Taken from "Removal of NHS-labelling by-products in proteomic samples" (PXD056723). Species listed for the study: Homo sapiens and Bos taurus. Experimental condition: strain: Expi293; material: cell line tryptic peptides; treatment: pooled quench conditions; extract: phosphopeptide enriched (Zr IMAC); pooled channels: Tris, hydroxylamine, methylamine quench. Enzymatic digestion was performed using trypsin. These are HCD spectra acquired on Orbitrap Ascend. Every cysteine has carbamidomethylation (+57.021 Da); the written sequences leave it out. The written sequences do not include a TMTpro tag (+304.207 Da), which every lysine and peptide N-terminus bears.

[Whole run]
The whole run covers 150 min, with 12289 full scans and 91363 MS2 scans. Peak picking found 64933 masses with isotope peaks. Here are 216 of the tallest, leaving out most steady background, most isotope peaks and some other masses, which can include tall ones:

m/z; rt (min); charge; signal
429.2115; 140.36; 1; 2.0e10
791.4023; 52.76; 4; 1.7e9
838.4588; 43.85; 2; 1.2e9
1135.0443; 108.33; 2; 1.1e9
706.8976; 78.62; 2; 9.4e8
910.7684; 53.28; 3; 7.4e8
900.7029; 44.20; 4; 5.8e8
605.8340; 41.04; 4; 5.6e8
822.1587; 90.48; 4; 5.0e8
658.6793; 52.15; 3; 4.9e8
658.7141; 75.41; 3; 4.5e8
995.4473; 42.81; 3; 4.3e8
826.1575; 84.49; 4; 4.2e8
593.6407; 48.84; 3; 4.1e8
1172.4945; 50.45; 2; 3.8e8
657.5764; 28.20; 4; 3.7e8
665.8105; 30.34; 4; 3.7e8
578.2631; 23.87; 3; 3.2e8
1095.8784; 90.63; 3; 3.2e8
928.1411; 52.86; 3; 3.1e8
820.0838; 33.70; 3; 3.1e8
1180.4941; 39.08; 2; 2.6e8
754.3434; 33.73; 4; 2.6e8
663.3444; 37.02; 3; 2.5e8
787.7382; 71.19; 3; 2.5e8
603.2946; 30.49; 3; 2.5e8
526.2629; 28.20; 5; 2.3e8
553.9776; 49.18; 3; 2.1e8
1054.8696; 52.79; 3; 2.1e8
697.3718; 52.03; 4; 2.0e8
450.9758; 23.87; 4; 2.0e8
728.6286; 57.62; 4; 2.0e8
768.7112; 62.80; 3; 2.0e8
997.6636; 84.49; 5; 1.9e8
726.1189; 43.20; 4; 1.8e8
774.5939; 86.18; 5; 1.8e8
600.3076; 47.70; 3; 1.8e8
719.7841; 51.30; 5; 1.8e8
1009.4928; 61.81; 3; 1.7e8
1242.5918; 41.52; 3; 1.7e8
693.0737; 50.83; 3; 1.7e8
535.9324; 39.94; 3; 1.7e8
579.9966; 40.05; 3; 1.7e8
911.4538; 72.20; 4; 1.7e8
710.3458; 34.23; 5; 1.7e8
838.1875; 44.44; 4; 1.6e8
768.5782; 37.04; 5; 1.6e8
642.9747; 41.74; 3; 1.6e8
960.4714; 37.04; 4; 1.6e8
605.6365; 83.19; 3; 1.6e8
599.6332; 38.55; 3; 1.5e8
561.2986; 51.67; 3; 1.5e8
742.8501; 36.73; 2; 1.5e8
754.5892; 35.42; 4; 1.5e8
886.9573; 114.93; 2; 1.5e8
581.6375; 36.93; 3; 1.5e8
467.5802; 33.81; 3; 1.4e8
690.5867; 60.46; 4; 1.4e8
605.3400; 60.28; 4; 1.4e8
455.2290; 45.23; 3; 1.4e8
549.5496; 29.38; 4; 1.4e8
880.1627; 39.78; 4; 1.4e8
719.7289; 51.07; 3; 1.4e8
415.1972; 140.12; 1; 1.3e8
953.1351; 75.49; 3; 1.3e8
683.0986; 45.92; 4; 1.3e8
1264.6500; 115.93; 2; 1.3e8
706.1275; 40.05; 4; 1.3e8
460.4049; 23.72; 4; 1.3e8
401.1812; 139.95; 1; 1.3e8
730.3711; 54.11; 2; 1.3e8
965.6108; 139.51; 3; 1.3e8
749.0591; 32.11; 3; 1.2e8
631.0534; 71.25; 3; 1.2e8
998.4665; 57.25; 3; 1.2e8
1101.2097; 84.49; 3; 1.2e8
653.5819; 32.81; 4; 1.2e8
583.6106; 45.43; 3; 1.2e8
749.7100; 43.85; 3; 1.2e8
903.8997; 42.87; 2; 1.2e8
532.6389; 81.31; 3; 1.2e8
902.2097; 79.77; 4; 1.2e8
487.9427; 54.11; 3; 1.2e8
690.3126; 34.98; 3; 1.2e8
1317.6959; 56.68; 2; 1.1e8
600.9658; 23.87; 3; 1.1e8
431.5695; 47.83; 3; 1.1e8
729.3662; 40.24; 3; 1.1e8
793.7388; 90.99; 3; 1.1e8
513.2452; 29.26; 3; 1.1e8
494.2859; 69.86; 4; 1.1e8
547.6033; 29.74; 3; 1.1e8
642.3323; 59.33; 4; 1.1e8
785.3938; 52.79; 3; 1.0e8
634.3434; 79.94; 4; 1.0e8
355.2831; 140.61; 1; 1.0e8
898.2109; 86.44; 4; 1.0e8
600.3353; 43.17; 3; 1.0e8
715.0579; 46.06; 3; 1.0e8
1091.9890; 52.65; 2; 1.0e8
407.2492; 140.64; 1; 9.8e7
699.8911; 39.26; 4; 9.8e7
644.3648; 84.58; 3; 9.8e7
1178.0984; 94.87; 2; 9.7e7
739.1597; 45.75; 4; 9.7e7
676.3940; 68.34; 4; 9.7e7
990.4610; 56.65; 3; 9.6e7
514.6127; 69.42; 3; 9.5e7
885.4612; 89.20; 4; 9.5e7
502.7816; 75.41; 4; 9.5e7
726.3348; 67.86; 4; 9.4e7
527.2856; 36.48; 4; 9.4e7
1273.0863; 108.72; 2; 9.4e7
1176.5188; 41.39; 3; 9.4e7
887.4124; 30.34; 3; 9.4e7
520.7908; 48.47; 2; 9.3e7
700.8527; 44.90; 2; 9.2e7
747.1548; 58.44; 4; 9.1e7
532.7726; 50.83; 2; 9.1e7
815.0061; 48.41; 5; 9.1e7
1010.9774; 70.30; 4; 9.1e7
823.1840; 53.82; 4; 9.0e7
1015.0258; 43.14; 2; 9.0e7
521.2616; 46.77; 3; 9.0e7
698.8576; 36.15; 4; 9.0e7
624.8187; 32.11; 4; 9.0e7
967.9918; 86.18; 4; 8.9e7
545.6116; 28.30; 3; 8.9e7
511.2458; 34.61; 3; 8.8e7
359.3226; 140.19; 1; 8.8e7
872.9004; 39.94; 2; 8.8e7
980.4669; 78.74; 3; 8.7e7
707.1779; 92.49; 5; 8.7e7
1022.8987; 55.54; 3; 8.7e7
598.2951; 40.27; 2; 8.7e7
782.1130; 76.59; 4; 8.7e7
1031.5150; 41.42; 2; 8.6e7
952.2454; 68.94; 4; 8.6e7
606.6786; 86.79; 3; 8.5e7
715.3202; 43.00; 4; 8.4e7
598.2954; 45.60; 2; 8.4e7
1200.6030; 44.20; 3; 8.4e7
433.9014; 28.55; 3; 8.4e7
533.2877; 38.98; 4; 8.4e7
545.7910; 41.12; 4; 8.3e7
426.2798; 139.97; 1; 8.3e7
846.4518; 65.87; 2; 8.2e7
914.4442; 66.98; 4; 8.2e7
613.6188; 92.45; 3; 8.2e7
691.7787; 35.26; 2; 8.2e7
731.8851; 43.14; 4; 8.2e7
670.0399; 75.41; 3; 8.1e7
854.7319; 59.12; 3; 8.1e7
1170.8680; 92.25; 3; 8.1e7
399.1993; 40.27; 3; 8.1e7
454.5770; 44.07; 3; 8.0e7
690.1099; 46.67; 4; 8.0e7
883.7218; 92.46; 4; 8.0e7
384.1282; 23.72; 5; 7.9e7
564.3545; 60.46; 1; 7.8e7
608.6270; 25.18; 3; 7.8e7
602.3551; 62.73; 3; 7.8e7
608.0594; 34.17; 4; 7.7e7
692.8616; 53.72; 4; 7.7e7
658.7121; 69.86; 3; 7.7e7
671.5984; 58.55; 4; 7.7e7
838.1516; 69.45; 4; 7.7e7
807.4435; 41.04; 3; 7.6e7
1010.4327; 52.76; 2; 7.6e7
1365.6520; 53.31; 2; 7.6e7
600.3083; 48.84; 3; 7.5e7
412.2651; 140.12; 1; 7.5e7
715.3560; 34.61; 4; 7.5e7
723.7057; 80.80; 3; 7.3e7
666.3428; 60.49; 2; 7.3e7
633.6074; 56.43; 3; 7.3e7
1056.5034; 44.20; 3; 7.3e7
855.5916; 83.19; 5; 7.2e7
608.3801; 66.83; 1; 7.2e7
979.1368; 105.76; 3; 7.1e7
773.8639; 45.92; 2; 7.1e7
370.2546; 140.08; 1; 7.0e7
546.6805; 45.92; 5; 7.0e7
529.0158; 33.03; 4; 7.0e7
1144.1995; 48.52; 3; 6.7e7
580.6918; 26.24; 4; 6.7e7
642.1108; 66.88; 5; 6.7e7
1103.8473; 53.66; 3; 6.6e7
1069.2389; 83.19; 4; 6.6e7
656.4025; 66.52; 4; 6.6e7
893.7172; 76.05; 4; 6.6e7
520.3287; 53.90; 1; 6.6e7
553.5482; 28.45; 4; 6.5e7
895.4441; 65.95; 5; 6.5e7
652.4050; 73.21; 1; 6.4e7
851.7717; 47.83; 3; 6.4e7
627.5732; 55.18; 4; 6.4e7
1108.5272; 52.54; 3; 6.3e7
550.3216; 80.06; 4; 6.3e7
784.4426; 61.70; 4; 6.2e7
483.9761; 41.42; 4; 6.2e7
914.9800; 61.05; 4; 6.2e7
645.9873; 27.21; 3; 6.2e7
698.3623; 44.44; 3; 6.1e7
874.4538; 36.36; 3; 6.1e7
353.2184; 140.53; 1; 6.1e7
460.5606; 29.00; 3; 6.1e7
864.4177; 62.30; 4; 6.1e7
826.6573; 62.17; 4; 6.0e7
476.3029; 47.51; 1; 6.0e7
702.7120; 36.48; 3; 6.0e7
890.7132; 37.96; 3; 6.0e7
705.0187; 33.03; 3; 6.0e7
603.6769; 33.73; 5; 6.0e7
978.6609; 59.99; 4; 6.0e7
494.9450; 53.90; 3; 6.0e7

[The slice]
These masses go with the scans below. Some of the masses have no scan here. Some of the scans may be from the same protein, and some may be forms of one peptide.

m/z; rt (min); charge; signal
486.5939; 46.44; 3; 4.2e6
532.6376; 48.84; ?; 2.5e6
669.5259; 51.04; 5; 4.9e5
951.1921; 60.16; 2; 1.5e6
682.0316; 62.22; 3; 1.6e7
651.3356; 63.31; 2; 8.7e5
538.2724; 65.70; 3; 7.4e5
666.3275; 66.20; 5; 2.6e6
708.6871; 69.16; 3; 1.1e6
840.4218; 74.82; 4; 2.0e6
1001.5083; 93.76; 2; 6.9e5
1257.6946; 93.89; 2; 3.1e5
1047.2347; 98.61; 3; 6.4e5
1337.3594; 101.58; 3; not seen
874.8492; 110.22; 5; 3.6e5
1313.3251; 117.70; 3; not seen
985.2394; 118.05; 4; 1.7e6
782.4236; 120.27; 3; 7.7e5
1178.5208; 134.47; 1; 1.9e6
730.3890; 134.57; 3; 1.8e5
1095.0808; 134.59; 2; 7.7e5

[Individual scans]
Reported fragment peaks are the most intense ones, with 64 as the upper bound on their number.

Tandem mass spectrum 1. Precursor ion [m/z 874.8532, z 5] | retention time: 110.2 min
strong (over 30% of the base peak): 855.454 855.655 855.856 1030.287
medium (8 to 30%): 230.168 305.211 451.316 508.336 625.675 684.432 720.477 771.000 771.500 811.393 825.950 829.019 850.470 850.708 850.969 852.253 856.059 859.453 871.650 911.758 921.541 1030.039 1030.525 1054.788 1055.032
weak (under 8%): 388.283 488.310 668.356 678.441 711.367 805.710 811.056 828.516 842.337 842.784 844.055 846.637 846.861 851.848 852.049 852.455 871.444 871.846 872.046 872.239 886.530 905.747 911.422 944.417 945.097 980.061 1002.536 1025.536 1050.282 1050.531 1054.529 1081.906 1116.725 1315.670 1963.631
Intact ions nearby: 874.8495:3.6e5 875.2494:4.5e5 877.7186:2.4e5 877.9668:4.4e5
Candidate: KS[Phospho]KDEEEDEESDDADDTPILKPVSLLR
Posterior probability: 80%
Alternatives: KSKDEEEDEES[Phospho]DDADDTPILKPVSLLR (10%)
Source protein: Histone acetyltransferase KAT6A (KAT6A, Q92794)
Labelled peaks (first sequence): 305.211: whole tag | 488.310: y4+ | 684.432: y6+ | 720.477: y10++ | 771.000: y11++ | 771.500: y11++ iso1 | 828.516: y12++ | 829.019: y12++ iso1 | 855.454: b6++ | 871.444: precursor-NH3^5 | 871.650: precursor-NH3^5 iso1 | 871.846: precursor-NH3^5 iso2 | 872.046: precursor-NH3^5 iso3 | 905.747: b15+++ | 921.541: y14++ | 1116.725: y7+

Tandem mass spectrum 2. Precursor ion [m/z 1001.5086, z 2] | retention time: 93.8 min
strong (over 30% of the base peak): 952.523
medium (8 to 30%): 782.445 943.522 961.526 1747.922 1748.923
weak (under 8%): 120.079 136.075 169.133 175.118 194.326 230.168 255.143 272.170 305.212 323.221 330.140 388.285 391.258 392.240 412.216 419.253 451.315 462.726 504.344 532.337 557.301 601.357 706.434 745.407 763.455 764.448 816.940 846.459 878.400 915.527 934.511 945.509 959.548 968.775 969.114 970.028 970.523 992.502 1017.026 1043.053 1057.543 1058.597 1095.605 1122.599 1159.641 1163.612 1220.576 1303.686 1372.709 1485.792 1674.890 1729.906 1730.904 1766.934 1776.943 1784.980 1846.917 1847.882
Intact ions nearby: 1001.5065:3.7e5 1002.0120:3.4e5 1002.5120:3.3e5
Candidate: NLS[Phospho]GSTLYPVSNIPR
Posterior probability: 98%
Source protein: DNA-binding protein RFX7 (RFX7, Q2KHR2)
Labelled peaks: 136.075: Imm-Y | 175.118: y1+ | 255.143: y2-NH3+ | 272.170: y2+ | 305.212: whole tag | 391.258: a1+ | 412.216: SNIP internal | 419.253: b1+ | 504.344: a2+ | 532.337: b2+ | 601.357: b3-H3PO4+ | 745.407: b5-H3PO4+ | 782.445: y7+ | 846.459: b6-H3PO4+ | 945.509: y8+ | 952.523: precursor-H3PO4++ | 959.548: b7-H3PO4+ | 992.502: precursor-H2O++ | 1058.597: y9+ | 1122.599: b8-H3PO4+ | 1159.641: y10+ | 1220.576: b8+ | 1303.686: y12+ | 1372.709: y13-H3PO4+ | 1485.792: y14-H3PO4+

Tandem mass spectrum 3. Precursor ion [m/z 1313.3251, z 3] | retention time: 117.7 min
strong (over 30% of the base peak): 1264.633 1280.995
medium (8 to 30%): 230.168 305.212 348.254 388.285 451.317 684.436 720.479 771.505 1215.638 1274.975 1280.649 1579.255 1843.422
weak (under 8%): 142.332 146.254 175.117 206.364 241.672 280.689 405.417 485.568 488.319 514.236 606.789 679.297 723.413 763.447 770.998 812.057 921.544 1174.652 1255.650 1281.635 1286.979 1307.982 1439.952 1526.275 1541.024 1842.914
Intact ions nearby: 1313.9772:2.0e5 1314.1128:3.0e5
Candidate: SKDEEEDEES[Phospho]DDADDTPILKPVSLLR
Posterior probability: 30%
Alternatives: S[Phospho]KDEEEDEESDDADDTPILKPVSLLR (30%); none of these (40%)
Source protein: Histone acetyltransferase KAT6A (KAT6A, Q92794), if the peptide is right
Labelled peaks (first sequence): 175.117: y1+ | 305.212: whole tag | 488.319: y4+ | 684.436: y6+ | 720.479: y10++ | 770.998: y11++ | 771.505: y11++ iso1 | 921.544: y14++ | 1280.649: precursor-H3PO4+++ | 1439.952: y10+ | 1541.024: y11+

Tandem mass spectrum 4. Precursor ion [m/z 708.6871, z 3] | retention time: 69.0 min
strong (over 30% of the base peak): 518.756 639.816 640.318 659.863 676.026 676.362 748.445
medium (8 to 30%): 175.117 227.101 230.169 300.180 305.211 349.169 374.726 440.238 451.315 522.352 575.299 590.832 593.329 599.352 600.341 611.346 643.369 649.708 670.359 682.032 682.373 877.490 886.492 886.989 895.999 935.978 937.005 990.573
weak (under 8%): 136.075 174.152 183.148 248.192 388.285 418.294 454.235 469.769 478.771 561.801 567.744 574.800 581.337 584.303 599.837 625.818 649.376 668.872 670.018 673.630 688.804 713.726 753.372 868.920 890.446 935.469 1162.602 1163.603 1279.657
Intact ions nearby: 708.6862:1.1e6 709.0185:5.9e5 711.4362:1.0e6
Candidate: S[Phospho]RS[Phospho]PLELEPEAK
Posterior probability: 99%
Source protein: DNA damage-binding protein 2 (DDB2, Q92466)
Labelled peaks: 305.211: whole tag | 349.169: b3-H3PO4++ | 374.726: y4++ | 451.315: y1+ | 454.235: b5-H3PO4++ | 518.756: b6-H3PO4++ | 522.352: y2+ | 567.744: b6++ | 575.299: b7-H3PO4++ | 639.816: b8-H3PO4++ | 640.318: b8-H3PO4++ iso1 | 676.026: precursor-H3PO4+++ | 676.362: precursor-H3PO4+++ iso1 | 688.804: b8++ | 748.445: y4+ | 877.490: y5+ | 990.573: y6+

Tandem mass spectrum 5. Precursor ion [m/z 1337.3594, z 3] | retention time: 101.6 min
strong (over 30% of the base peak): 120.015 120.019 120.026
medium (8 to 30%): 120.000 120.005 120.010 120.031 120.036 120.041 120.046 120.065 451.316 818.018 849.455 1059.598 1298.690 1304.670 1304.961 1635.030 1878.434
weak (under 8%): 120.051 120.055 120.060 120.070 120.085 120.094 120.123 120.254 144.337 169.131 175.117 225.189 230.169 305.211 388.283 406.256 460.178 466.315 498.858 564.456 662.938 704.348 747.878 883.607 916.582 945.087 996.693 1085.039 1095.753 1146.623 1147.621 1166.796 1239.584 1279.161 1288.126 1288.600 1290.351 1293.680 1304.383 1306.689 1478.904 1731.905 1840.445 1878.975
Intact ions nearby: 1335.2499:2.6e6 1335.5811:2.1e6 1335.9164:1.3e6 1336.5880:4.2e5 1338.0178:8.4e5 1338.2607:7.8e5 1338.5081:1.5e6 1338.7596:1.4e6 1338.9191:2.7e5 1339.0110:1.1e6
Candidate: TLENSPISS[Phospho]CDTSDTEGPVPVNSAAVLKK at M+1
Posterior probability: 30%
Alternatives: TLENSPISSCDTS[Phospho]DTEGPVPVNSAAVLKK at M+1 (25%); TLENSPISSCDT[Phospho]SDTEGPVPVNSAAVLKK at M+1 (15%); TLENSPISSCDTSDT[Phospho]EGPVPVNSAAVLKK at M+1 (15%)
Source protein: Actin filament-associated protein 1 (AFAP1, Q8N556)
Labelled peaks (first sequence): 305.211: whole tag | 406.256: b1+ | 451.316: y1+ | 498.858: y3++ | 662.938: y7++ | 818.018: y10++ | 849.455: b5+ | 883.607: y2+ | 996.693: y3+ | 1059.598: b7+ | 1095.753: y4+ | 1146.623: b8+ | 1147.621: b8+ iso1 | 1166.796: y5+ | 1635.030: y10+

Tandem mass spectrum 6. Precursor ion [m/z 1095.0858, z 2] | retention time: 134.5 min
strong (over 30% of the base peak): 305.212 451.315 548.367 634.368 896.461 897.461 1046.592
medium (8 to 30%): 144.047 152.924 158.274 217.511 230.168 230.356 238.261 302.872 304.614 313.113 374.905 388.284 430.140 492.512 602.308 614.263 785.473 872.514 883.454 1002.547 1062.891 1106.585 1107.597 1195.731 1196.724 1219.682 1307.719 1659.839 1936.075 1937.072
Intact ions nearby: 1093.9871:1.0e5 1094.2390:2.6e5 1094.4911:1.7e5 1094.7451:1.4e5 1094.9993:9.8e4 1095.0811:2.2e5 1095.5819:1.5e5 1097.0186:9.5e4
Candidate: TLDFDPLLSPAS[Phospho]PK
Posterior probability: 99%
Source protein: Akirin-2 (AKIRIN2, Q53H80)
Labelled peaks: 305.212: whole tag | 451.315: y1+ | 548.367: y2+ | 634.368: b3+ | 785.473: y5-H3PO4+ | 872.514: y6-H3PO4+ | 883.454: y5+ | 896.461: b5+ | 897.461: b5+ iso1 | 1106.585: b7+ | 1195.731: y9-H3PO4+ | 1219.682: b8+

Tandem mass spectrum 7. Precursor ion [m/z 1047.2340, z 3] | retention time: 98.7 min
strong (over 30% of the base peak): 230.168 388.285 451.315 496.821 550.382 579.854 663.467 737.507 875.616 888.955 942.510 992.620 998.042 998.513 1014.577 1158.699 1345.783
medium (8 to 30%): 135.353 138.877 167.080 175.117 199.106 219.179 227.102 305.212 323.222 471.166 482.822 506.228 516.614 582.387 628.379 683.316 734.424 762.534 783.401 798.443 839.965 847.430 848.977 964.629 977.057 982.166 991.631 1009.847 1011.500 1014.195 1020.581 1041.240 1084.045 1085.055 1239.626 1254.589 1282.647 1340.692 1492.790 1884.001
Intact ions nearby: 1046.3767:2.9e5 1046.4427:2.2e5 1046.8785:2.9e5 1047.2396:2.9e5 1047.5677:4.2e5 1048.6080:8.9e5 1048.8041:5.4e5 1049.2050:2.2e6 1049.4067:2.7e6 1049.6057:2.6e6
Candidate: KPSAPS[Phospho]PPDQTPEEDLVIVK
Posterior probability: 99%
Source protein: Zinc finger protein with KRAB and SCAN domains 8 (ZKSCAN8, Q15776)
Labelled peaks: 199.106: TP internal | 227.102: PE internal | 305.212: whole tag | 451.315: y1+ | 471.166: PEED internal | 496.821: b4++ | 550.382: y2+ | 579.854: b6-H3PO4++ | 628.379: b7-H3PO4++ | 663.467: y3+ | 683.316: PEEDLV internal | 734.424: b9-H3PO4++ | 737.507: b1+ | 762.534: y4+ | 783.401: b9++ | 798.443: b10-H3PO4++ | 847.430: b10++ | 848.977: b11-H3PO4++ | 875.616: y5+ | 888.955: b11-H2O++ | 942.510: y14++ | 964.629: a4+ | 992.620: b4+ | 1014.577: precursor-H3PO4+++ | 1041.240: precursor-H2O+++ | 1084.045: b15-H3PO4++ | 1158.699: b6-H3PO4+ | 1345.783: y9+ | 1884.001: y14+

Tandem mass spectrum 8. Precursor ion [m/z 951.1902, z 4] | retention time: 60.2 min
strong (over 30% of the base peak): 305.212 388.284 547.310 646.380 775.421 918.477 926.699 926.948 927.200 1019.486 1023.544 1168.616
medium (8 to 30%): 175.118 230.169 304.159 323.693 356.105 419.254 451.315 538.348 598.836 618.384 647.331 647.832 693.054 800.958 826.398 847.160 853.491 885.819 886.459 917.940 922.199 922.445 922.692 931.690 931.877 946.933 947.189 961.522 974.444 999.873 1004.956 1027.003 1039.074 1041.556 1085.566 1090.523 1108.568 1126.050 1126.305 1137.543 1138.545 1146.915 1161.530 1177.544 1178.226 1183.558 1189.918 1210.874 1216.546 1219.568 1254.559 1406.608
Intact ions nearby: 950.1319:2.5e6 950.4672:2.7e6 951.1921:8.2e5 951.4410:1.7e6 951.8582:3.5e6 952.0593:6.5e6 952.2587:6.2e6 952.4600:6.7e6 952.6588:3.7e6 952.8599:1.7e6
Candidate: KSS[Phospho]TSDWPTDNQDGWDGKQENEER
Posterior probability: 30%
Alternatives: KS[Phospho]STSDWPTDNQDGWDGKQENEER (30%); KSSTS[Phospho]DWPTDNQDGWDGKQENEER (20%); KSST[Phospho]SDWPTDNQDGWDGKQENEER (10%)
Source protein: Histone acetyltransferase KAT6A (KAT6A, Q92794)
Labelled peaks (first sequence): 175.118: y1+ | 304.159: y2+ | 305.212: whole tag | 598.836: b6-H3PO4++ | 647.331: y8++ | 647.832: b6++ | 826.398: y11++ | 926.699: precursor-H3PO4++++ | 926.948: precursor-H3PO4++++ iso1 | 927.200: precursor-H3PO4++++ iso2 | 946.933: precursor-NH3++++ | 947.189: precursor-NH3++++ iso1 | 1004.956: y14++ | 1027.003: b13-H3PO4++ | 1161.530: y17++ | 1254.559: y18++

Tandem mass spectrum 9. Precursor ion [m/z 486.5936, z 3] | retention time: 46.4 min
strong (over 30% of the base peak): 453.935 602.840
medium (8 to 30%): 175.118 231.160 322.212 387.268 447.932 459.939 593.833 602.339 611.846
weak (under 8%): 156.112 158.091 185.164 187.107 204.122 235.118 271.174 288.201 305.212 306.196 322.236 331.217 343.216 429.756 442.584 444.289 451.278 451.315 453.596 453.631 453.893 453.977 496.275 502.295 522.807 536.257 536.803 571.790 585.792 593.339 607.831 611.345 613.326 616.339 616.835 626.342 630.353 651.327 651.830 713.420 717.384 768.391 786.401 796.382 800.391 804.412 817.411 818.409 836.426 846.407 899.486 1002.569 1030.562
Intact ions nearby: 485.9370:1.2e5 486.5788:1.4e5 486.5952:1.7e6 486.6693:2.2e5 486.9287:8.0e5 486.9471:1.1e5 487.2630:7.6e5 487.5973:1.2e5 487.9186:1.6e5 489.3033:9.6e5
Candidate: RLS[Phospho]SQDVLR
Posterior probability: 95%
Source protein: Histone acetyltransferase KAT6A (KAT6A, Q92794)
Labelled peaks: 158.091: y1-NH3+ | 175.118: y1+ | 231.160: b1++ | 271.174: y2-NH3+ | 288.201: y2+ | 305.212: whole tag | 322.212: b3-H3PO4++ | 387.268: y3+ | 429.756: b5-H3PO4++ | 453.935: precursor-H3PO4+++ | 502.295: y4+ | 536.257: b6++ | 536.803: b7-H3PO4++ | 585.792: b7++ | 593.339: b8-H3PO4++ | 613.326: y5-NH3+ | 630.353: y5+ | 717.384: y6+ | 786.401: y7-H3PO4+ | 899.486: y8-H3PO4+

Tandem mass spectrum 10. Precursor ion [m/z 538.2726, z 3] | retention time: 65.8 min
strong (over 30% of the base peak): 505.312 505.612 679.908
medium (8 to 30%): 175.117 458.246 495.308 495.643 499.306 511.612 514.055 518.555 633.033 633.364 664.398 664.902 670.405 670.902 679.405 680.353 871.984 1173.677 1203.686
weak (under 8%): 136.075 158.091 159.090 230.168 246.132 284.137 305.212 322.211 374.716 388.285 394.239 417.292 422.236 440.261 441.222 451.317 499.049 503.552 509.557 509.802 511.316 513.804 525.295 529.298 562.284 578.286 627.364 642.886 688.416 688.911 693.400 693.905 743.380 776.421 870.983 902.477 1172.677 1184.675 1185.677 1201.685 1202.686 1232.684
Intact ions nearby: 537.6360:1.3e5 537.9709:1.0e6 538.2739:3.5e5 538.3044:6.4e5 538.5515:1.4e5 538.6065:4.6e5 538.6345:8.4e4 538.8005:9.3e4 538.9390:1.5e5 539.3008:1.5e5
Candidate: RLS[Phospho]EGVEPWR
Posterior probability: 90%
Source protein: Histone acetyltransferase KAT6A (KAT6A, Q92794)
Labelled peaks: 158.091: y1-NH3+ | 159.090: Imm-W | 175.117: y1+ | 305.212: whole tag | 322.211: b3-H3PO4++ | 441.222: y3-NH3+ | 458.246: y3+ | 505.612: precursor-H3PO4+++ | 529.298: b7-H3PO4++ | 578.286: b7++ | 743.380: y6+

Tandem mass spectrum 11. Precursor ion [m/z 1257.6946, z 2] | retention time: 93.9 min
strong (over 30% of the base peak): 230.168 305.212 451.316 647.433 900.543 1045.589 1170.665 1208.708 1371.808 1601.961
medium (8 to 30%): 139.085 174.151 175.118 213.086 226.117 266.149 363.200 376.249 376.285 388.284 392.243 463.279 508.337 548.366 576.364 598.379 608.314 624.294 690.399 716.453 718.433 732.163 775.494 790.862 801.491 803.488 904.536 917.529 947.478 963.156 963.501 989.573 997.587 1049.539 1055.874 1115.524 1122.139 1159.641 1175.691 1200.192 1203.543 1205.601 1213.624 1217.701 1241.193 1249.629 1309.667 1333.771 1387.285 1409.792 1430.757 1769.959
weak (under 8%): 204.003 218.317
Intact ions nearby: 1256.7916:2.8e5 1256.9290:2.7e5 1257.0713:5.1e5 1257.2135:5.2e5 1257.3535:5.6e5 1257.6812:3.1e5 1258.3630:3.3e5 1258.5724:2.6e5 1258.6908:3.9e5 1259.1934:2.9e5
Candidate: SALNLNQPVSVSSVS[Phospho]PVK
Posterior probability: 95%
Source protein: GAS2-like protein 3 (GAS2L3, Q86XJ1)
Labelled peaks: 305.212: whole tag | 392.243: b1+ | 451.316: y1+ | 463.279: b2+ | 548.366: a3+ | 576.364: b3+ | 647.433: y3+ | 690.399: b4+ | 716.453: y4-H3PO4+ | 775.494: a5+ | 803.488: b5+ | 917.529: b6+ | 1045.589: b7+ | 1175.691: y9-H3PO4+ | 1208.708: precursor-H3PO4++ | 1371.808: y11-H3PO4+ | 1409.792: b11-H2O+ | 1769.959: b15-H3PO4+

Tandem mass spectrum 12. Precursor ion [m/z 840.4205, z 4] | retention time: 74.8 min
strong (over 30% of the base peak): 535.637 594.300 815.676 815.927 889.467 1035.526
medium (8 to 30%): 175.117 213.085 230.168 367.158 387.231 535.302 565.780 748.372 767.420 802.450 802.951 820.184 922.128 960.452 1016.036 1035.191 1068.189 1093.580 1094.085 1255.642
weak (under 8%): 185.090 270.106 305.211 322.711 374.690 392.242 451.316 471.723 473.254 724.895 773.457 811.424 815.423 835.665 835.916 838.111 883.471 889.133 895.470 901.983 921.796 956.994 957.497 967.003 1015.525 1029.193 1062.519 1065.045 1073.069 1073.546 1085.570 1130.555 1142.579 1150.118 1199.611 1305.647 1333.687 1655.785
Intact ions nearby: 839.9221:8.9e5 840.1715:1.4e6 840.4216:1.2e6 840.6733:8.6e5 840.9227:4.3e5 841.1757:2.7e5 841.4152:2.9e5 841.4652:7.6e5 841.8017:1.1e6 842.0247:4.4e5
Candidate: none found

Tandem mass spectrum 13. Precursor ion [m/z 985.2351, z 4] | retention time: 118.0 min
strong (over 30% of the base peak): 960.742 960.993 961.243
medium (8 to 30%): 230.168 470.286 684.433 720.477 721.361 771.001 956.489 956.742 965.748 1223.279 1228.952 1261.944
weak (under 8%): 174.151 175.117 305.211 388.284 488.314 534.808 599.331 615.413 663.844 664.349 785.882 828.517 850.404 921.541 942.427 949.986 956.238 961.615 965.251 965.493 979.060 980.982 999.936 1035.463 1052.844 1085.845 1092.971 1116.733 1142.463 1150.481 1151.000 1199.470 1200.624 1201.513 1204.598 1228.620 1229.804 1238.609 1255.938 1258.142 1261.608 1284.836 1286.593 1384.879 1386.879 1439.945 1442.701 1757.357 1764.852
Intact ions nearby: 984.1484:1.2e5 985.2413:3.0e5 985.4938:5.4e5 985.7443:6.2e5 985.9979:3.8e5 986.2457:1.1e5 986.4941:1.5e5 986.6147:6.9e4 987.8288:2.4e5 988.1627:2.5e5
Candidate: SKDEEEDEES[Phospho]DDADDTPILKPVSLLR
Posterior probability: 99%
Source protein: Histone acetyltransferase KAT6A (KAT6A, Q92794)
Labelled peaks: 175.117: y1+ | 305.211: whole tag | 470.286: b3++ | 488.314: y4+ | 534.808: b4++ | 599.331: b5++ | 615.413: y8++ | 663.844: b6++ | 664.349: b6++ iso1 | 684.433: y6+ | 720.477: y10++ | 721.361: b7++ | 771.001: y11++ | 785.882: b8++ | 828.517: y12++ | 850.404: b9++ | 921.541: y14++ | 942.427: b11-H3PO4++ | 960.742: precursor-H3PO4++++ | 960.993: precursor-H3PO4++++ iso1 | 961.243: precursor-H3PO4++++ iso2 | 979.060: y15++ | 980.982: precursor-NH3++++ | 999.936: b12-H3PO4++ | 1035.463: b13-H3PO4++ | 1092.971: b14-H3PO4++ | 1116.733: y7+ | 1150.481: b15-H3PO4++ | 1199.470: b15++ | 1229.804: y8+ | 1439.945: y10+ | 1764.852: y25-H2O++

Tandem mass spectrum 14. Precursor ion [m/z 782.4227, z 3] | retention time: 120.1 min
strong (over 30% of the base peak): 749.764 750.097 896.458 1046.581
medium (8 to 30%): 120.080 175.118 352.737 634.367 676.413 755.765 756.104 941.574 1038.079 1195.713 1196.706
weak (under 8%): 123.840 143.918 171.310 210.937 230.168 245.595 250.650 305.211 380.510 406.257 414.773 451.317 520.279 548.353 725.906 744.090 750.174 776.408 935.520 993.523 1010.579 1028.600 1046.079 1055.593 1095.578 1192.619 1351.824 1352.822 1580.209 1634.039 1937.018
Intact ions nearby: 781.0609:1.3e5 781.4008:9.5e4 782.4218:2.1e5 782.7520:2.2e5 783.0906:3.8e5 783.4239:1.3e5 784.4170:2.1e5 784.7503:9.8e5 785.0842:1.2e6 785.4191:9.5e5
Candidate: TLDFDPLLSPAS[Phospho]PKR
Posterior probability: 98%
Source protein: Akirin-2 (AKIRIN2, Q53H80)
Labelled peaks: 120.080: Imm-F | 175.118: y1+ | 305.211: whole tag | 352.737: y3++ | 406.257: b1+ | 520.279: y6++ | 634.367: b3+ | 676.413: y10-H3PO4++ | 749.764: precursor-H3PO4+++ | 896.458: b5+ | 941.574: y6-H3PO4+ | 1028.600: y7-H3PO4+ | 1351.824: y10-H3PO4+ | 1352.822: y10-H3PO4+ iso1

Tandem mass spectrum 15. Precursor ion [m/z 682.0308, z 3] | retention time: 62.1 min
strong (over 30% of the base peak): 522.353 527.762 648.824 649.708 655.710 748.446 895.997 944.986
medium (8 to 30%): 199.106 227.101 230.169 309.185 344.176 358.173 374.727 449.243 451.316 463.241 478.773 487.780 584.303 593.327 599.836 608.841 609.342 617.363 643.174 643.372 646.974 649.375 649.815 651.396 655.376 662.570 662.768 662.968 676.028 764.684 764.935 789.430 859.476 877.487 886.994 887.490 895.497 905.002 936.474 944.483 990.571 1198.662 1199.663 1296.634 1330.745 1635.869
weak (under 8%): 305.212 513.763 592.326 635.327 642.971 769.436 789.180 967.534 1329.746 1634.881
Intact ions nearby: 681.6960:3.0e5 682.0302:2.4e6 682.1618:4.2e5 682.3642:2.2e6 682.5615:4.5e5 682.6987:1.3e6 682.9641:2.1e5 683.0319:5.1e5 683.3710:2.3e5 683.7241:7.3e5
Against scan 4, the neutral mass is about 79.97 Da lighter. The peaks in common include scan 4's y1+, y2+, y4+, y4++, y5+ and y6+. Moved by the same mass, divided by the ion's charge: that scan's b6++ to 527.762, b8++ to 648.824.
Candidate: SRS[Phospho]PLELEPEAK
Posterior probability: 85%
Alternatives: S[Phospho]RSPLELEPEAK (15%)
Source protein: DNA damage-binding protein 2 (DDB2, Q92466)
Labelled peaks (first sequence): 199.106: EP-CO internal | 227.101: EP internal | 305.212: whole tag | 309.185: b3-H3PO4++ | 358.173: b3++ | 374.727: y4++ | 451.316: y1+ | 463.241: b5++ | 478.773: b6-H3PO4++ | 522.353: y2+ | 527.762: b6++ | 584.303: b7++ | 599.836: b8-H3PO4++ | 617.363: b3-H3PO4+ | 648.824: b8++ | 649.375: precursor-H3PO4+++ | 651.396: y3+ | 676.028: precursor-H2O+++ | 748.446: y4+ | 859.476: y5-H2O+ | 877.487: y5+ | 990.571: y6+ | 1198.662: b8-H3PO4+ | 1199.663: b8-H3PO4+ iso1 | 1296.634: b8+ | 1329.746: y9+ | 1330.745: y9+ iso1

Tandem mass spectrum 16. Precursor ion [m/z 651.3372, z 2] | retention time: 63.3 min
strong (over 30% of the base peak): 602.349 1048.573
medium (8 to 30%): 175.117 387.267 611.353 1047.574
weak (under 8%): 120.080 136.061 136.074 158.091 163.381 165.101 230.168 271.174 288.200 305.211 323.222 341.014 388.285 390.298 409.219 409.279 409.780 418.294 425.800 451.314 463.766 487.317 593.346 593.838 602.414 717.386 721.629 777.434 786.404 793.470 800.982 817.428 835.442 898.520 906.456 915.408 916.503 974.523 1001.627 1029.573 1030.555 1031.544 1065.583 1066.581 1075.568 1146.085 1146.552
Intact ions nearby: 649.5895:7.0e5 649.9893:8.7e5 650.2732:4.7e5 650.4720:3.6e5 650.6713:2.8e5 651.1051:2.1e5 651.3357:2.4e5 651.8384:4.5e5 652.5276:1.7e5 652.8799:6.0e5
Relative to scan 9, this peptide measures about 156.10 Da lighter. The peaks in common include scan 9's y1+, y2+, y3+ and y6+.
Candidate: LS[Phospho]SQDVLR
Posterior probability: 95%
Source protein: Histone acetyltransferase KAT6A (KAT6A, Q92794)
Labelled peaks: 158.091: y1-NH3+ | 175.117: y1+ | 271.174: y2-NH3+ | 288.200: y2+ | 305.211: whole tag | 387.267: y3+ | 390.298: a1+ | 418.294: b1+ | 487.317: b2-H3PO4+ | 602.349: precursor-H3PO4++ | 717.386: y6+ | 786.404: y7-H3PO4+ | 817.428: b5-H3PO4+ | 915.408: b5+ | 916.503: b6-H3PO4+ | 1029.573: b7-H3PO4+

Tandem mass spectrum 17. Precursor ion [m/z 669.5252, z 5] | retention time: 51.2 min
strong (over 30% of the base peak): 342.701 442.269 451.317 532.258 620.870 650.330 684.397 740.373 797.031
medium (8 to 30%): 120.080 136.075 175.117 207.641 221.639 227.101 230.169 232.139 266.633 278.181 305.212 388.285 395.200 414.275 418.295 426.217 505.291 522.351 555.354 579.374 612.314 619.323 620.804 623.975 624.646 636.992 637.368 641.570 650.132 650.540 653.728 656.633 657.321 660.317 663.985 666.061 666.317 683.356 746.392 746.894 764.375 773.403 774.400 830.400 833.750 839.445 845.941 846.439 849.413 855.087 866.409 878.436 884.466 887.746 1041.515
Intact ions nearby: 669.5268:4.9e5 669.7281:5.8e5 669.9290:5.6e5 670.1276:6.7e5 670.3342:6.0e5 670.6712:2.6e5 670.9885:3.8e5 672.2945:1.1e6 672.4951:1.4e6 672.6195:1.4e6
Candidate: HIEPELAGRDS[Phospho]PIRAEM[Oxidation]PGNLQHYGR
Posterior probability: 90%
Source protein: Vacuolar fusion protein CCZ1 homolog (CCZ1, P86791)
Labelled peaks: 136.075: Imm-Y | 175.117: y1+ | 221.639: b1++ | 232.139: y2+ | 266.633: y4++ | 278.181: b2++ | 305.212: whole tag | 342.701: b3++ | 395.200: y3+ | 414.275: a1+ | 442.269: b1+ | 532.258: y4+ | 555.354: b2+ | 660.317: y5+ | 684.397: b3+ | 746.392: b11-H3PO4++ | 746.894: b11-H3PO4++ iso1 | 773.403: y6+ | 1041.515: y9+

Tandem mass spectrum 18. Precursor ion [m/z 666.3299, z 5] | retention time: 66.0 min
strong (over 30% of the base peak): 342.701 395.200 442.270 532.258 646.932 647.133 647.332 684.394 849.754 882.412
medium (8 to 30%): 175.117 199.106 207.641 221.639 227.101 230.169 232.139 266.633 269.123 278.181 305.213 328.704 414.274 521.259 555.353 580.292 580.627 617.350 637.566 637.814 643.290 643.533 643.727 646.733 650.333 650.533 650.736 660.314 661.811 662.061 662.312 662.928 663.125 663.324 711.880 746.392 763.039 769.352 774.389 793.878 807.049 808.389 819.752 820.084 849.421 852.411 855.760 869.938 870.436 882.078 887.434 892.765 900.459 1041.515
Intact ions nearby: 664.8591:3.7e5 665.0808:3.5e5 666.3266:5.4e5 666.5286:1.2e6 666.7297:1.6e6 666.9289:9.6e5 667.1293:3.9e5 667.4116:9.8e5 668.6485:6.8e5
Relative to scan 17, this peptide measures about 15.98 Da lighter. The peaks in common include scan 17's b3++, y1+, y2+, y3+, y4+, y4++, y5+ and y9+.
Candidate: HIEPELAGRDS[Phospho]PIRAEMPGNLQHYGR
Posterior probability: 99%
Source protein: Vacuolar fusion protein CCZ1 homolog (CCZ1, P86791)
Labelled peaks: 175.117: y1+ | 199.106: EP-CO internal | 221.639: b1++ | 227.101: EP internal | 232.139: y2+ | 266.633: y4++ | 269.123: PGN internal | 278.181: b2++ | 305.213: whole tag | 342.701: b3++ | 395.200: y3+ | 414.274: a1+ | 442.270: b1+ | 521.259: y9++ | 532.258: y4+ | 555.353: b2+ | 580.292: y15+++ | 580.627: y15+++ iso1 | 643.290: y5-NH3+ | 646.733: precursor-H3PO4^5 | 646.932: precursor-H3PO4^5 iso1 | 647.133: precursor-H3PO4^5 iso2 | 647.332: precursor-H3PO4^5 iso3 | 660.314: y5+ | 662.928: precursor-NH3^5 | 663.125: precursor-NH3^5 iso1 | 663.324: precursor-NH3^5 iso2 | 684.394: b3+ | 711.880: b10++ | 746.392: b11-H3PO4++ | 763.039: b17+++ | 852.411: b20+++ | 869.938: y15++ | 870.436: y15++ iso1 | 882.078: y23+++ | 882.412: y23+++ iso1 | 887.434: y7+ | 1041.515: y9+

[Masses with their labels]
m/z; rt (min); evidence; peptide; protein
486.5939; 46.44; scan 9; RLS[Phospho]SQDVLR; KAT6A
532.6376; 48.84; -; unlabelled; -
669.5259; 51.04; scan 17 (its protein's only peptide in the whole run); HIEPELAGRDS[Phospho]PIRAEM[Oxidation]PGNLQHYGR; CCZ1 (rests on one peptide)
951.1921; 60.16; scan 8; KSS[Phospho]TSDWPTDNQDGWDGKQENEER (site uncertain); KAT6A
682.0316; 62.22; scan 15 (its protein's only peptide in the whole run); SRS[Phospho]PLELEPEAK (site uncertain); DDB2 (rests on one peptide)
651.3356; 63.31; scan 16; LS[Phospho]SQDVLR; KAT6A
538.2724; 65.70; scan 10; RLS[Phospho]EGVEPWR; KAT6A
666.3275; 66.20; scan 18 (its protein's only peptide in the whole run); HIEPELAGRDS[Phospho]PIRAEMPGNLQHYGR; CCZ1 (rests on one peptide)
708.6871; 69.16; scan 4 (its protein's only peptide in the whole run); S[Phospho]RS[Phospho]PLELEPEAK; DDB2 (rests on one peptide)
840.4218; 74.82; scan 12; unlabelled; -
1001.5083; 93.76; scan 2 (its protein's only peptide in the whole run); NLS[Phospho]GSTLYPVSNIPR; RFX7 (rests on one peptide)
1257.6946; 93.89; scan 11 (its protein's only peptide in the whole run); SALNLNQPVSVSSVS[Phospho]PVK; GAS2L3 (rests on one peptide)
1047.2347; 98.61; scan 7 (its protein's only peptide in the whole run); KPSAPS[Phospho]PPDQTPEEDLVIVK; ZKSCAN8 (rests on one peptide)
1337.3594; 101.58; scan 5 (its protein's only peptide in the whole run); TLENSPISS[Phospho]CDTSDTEGPVPVNSAAVLKK at M+1 (site uncertain); AFAP1 (rests on one peptide)
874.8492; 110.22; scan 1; KS[Phospho]KDEEEDEESDDADDTPILKPVSLLR (site uncertain); KAT6A
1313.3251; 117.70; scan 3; SKDEEEDEES[Phospho]DDADDTPILKPVSLLR (only a guess); KAT6A, if the peptide is right
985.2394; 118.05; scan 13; SKDEEEDEES[Phospho]DDADDTPILKPVSLLR; KAT6A
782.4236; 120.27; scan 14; TLDFDPLLSPAS[Phospho]PKR; AKIRIN2
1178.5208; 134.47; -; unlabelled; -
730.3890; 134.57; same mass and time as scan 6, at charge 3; TLDFDPLLSPAS[Phospho]PK; AKIRIN2
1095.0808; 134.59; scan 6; TLDFDPLLSPAS[Phospho]PK; AKIRIN2

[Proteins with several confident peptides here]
- Scans 1, 8, 9, 10, 13 and 16: 6 peptides of Histone acetyltransferase KAT6A (KAT6A, Q92794). These scans cover residues 446-469, 939-948, 1087-1095 and 1103-1129 of its 2004 residues. Scan 3 may belong here too.
- Scans 6 and 14: 2 peptides of Akirin-2 (AKIRIN2, Q53H80). These scans cover residues 10-24 of its 203 residues.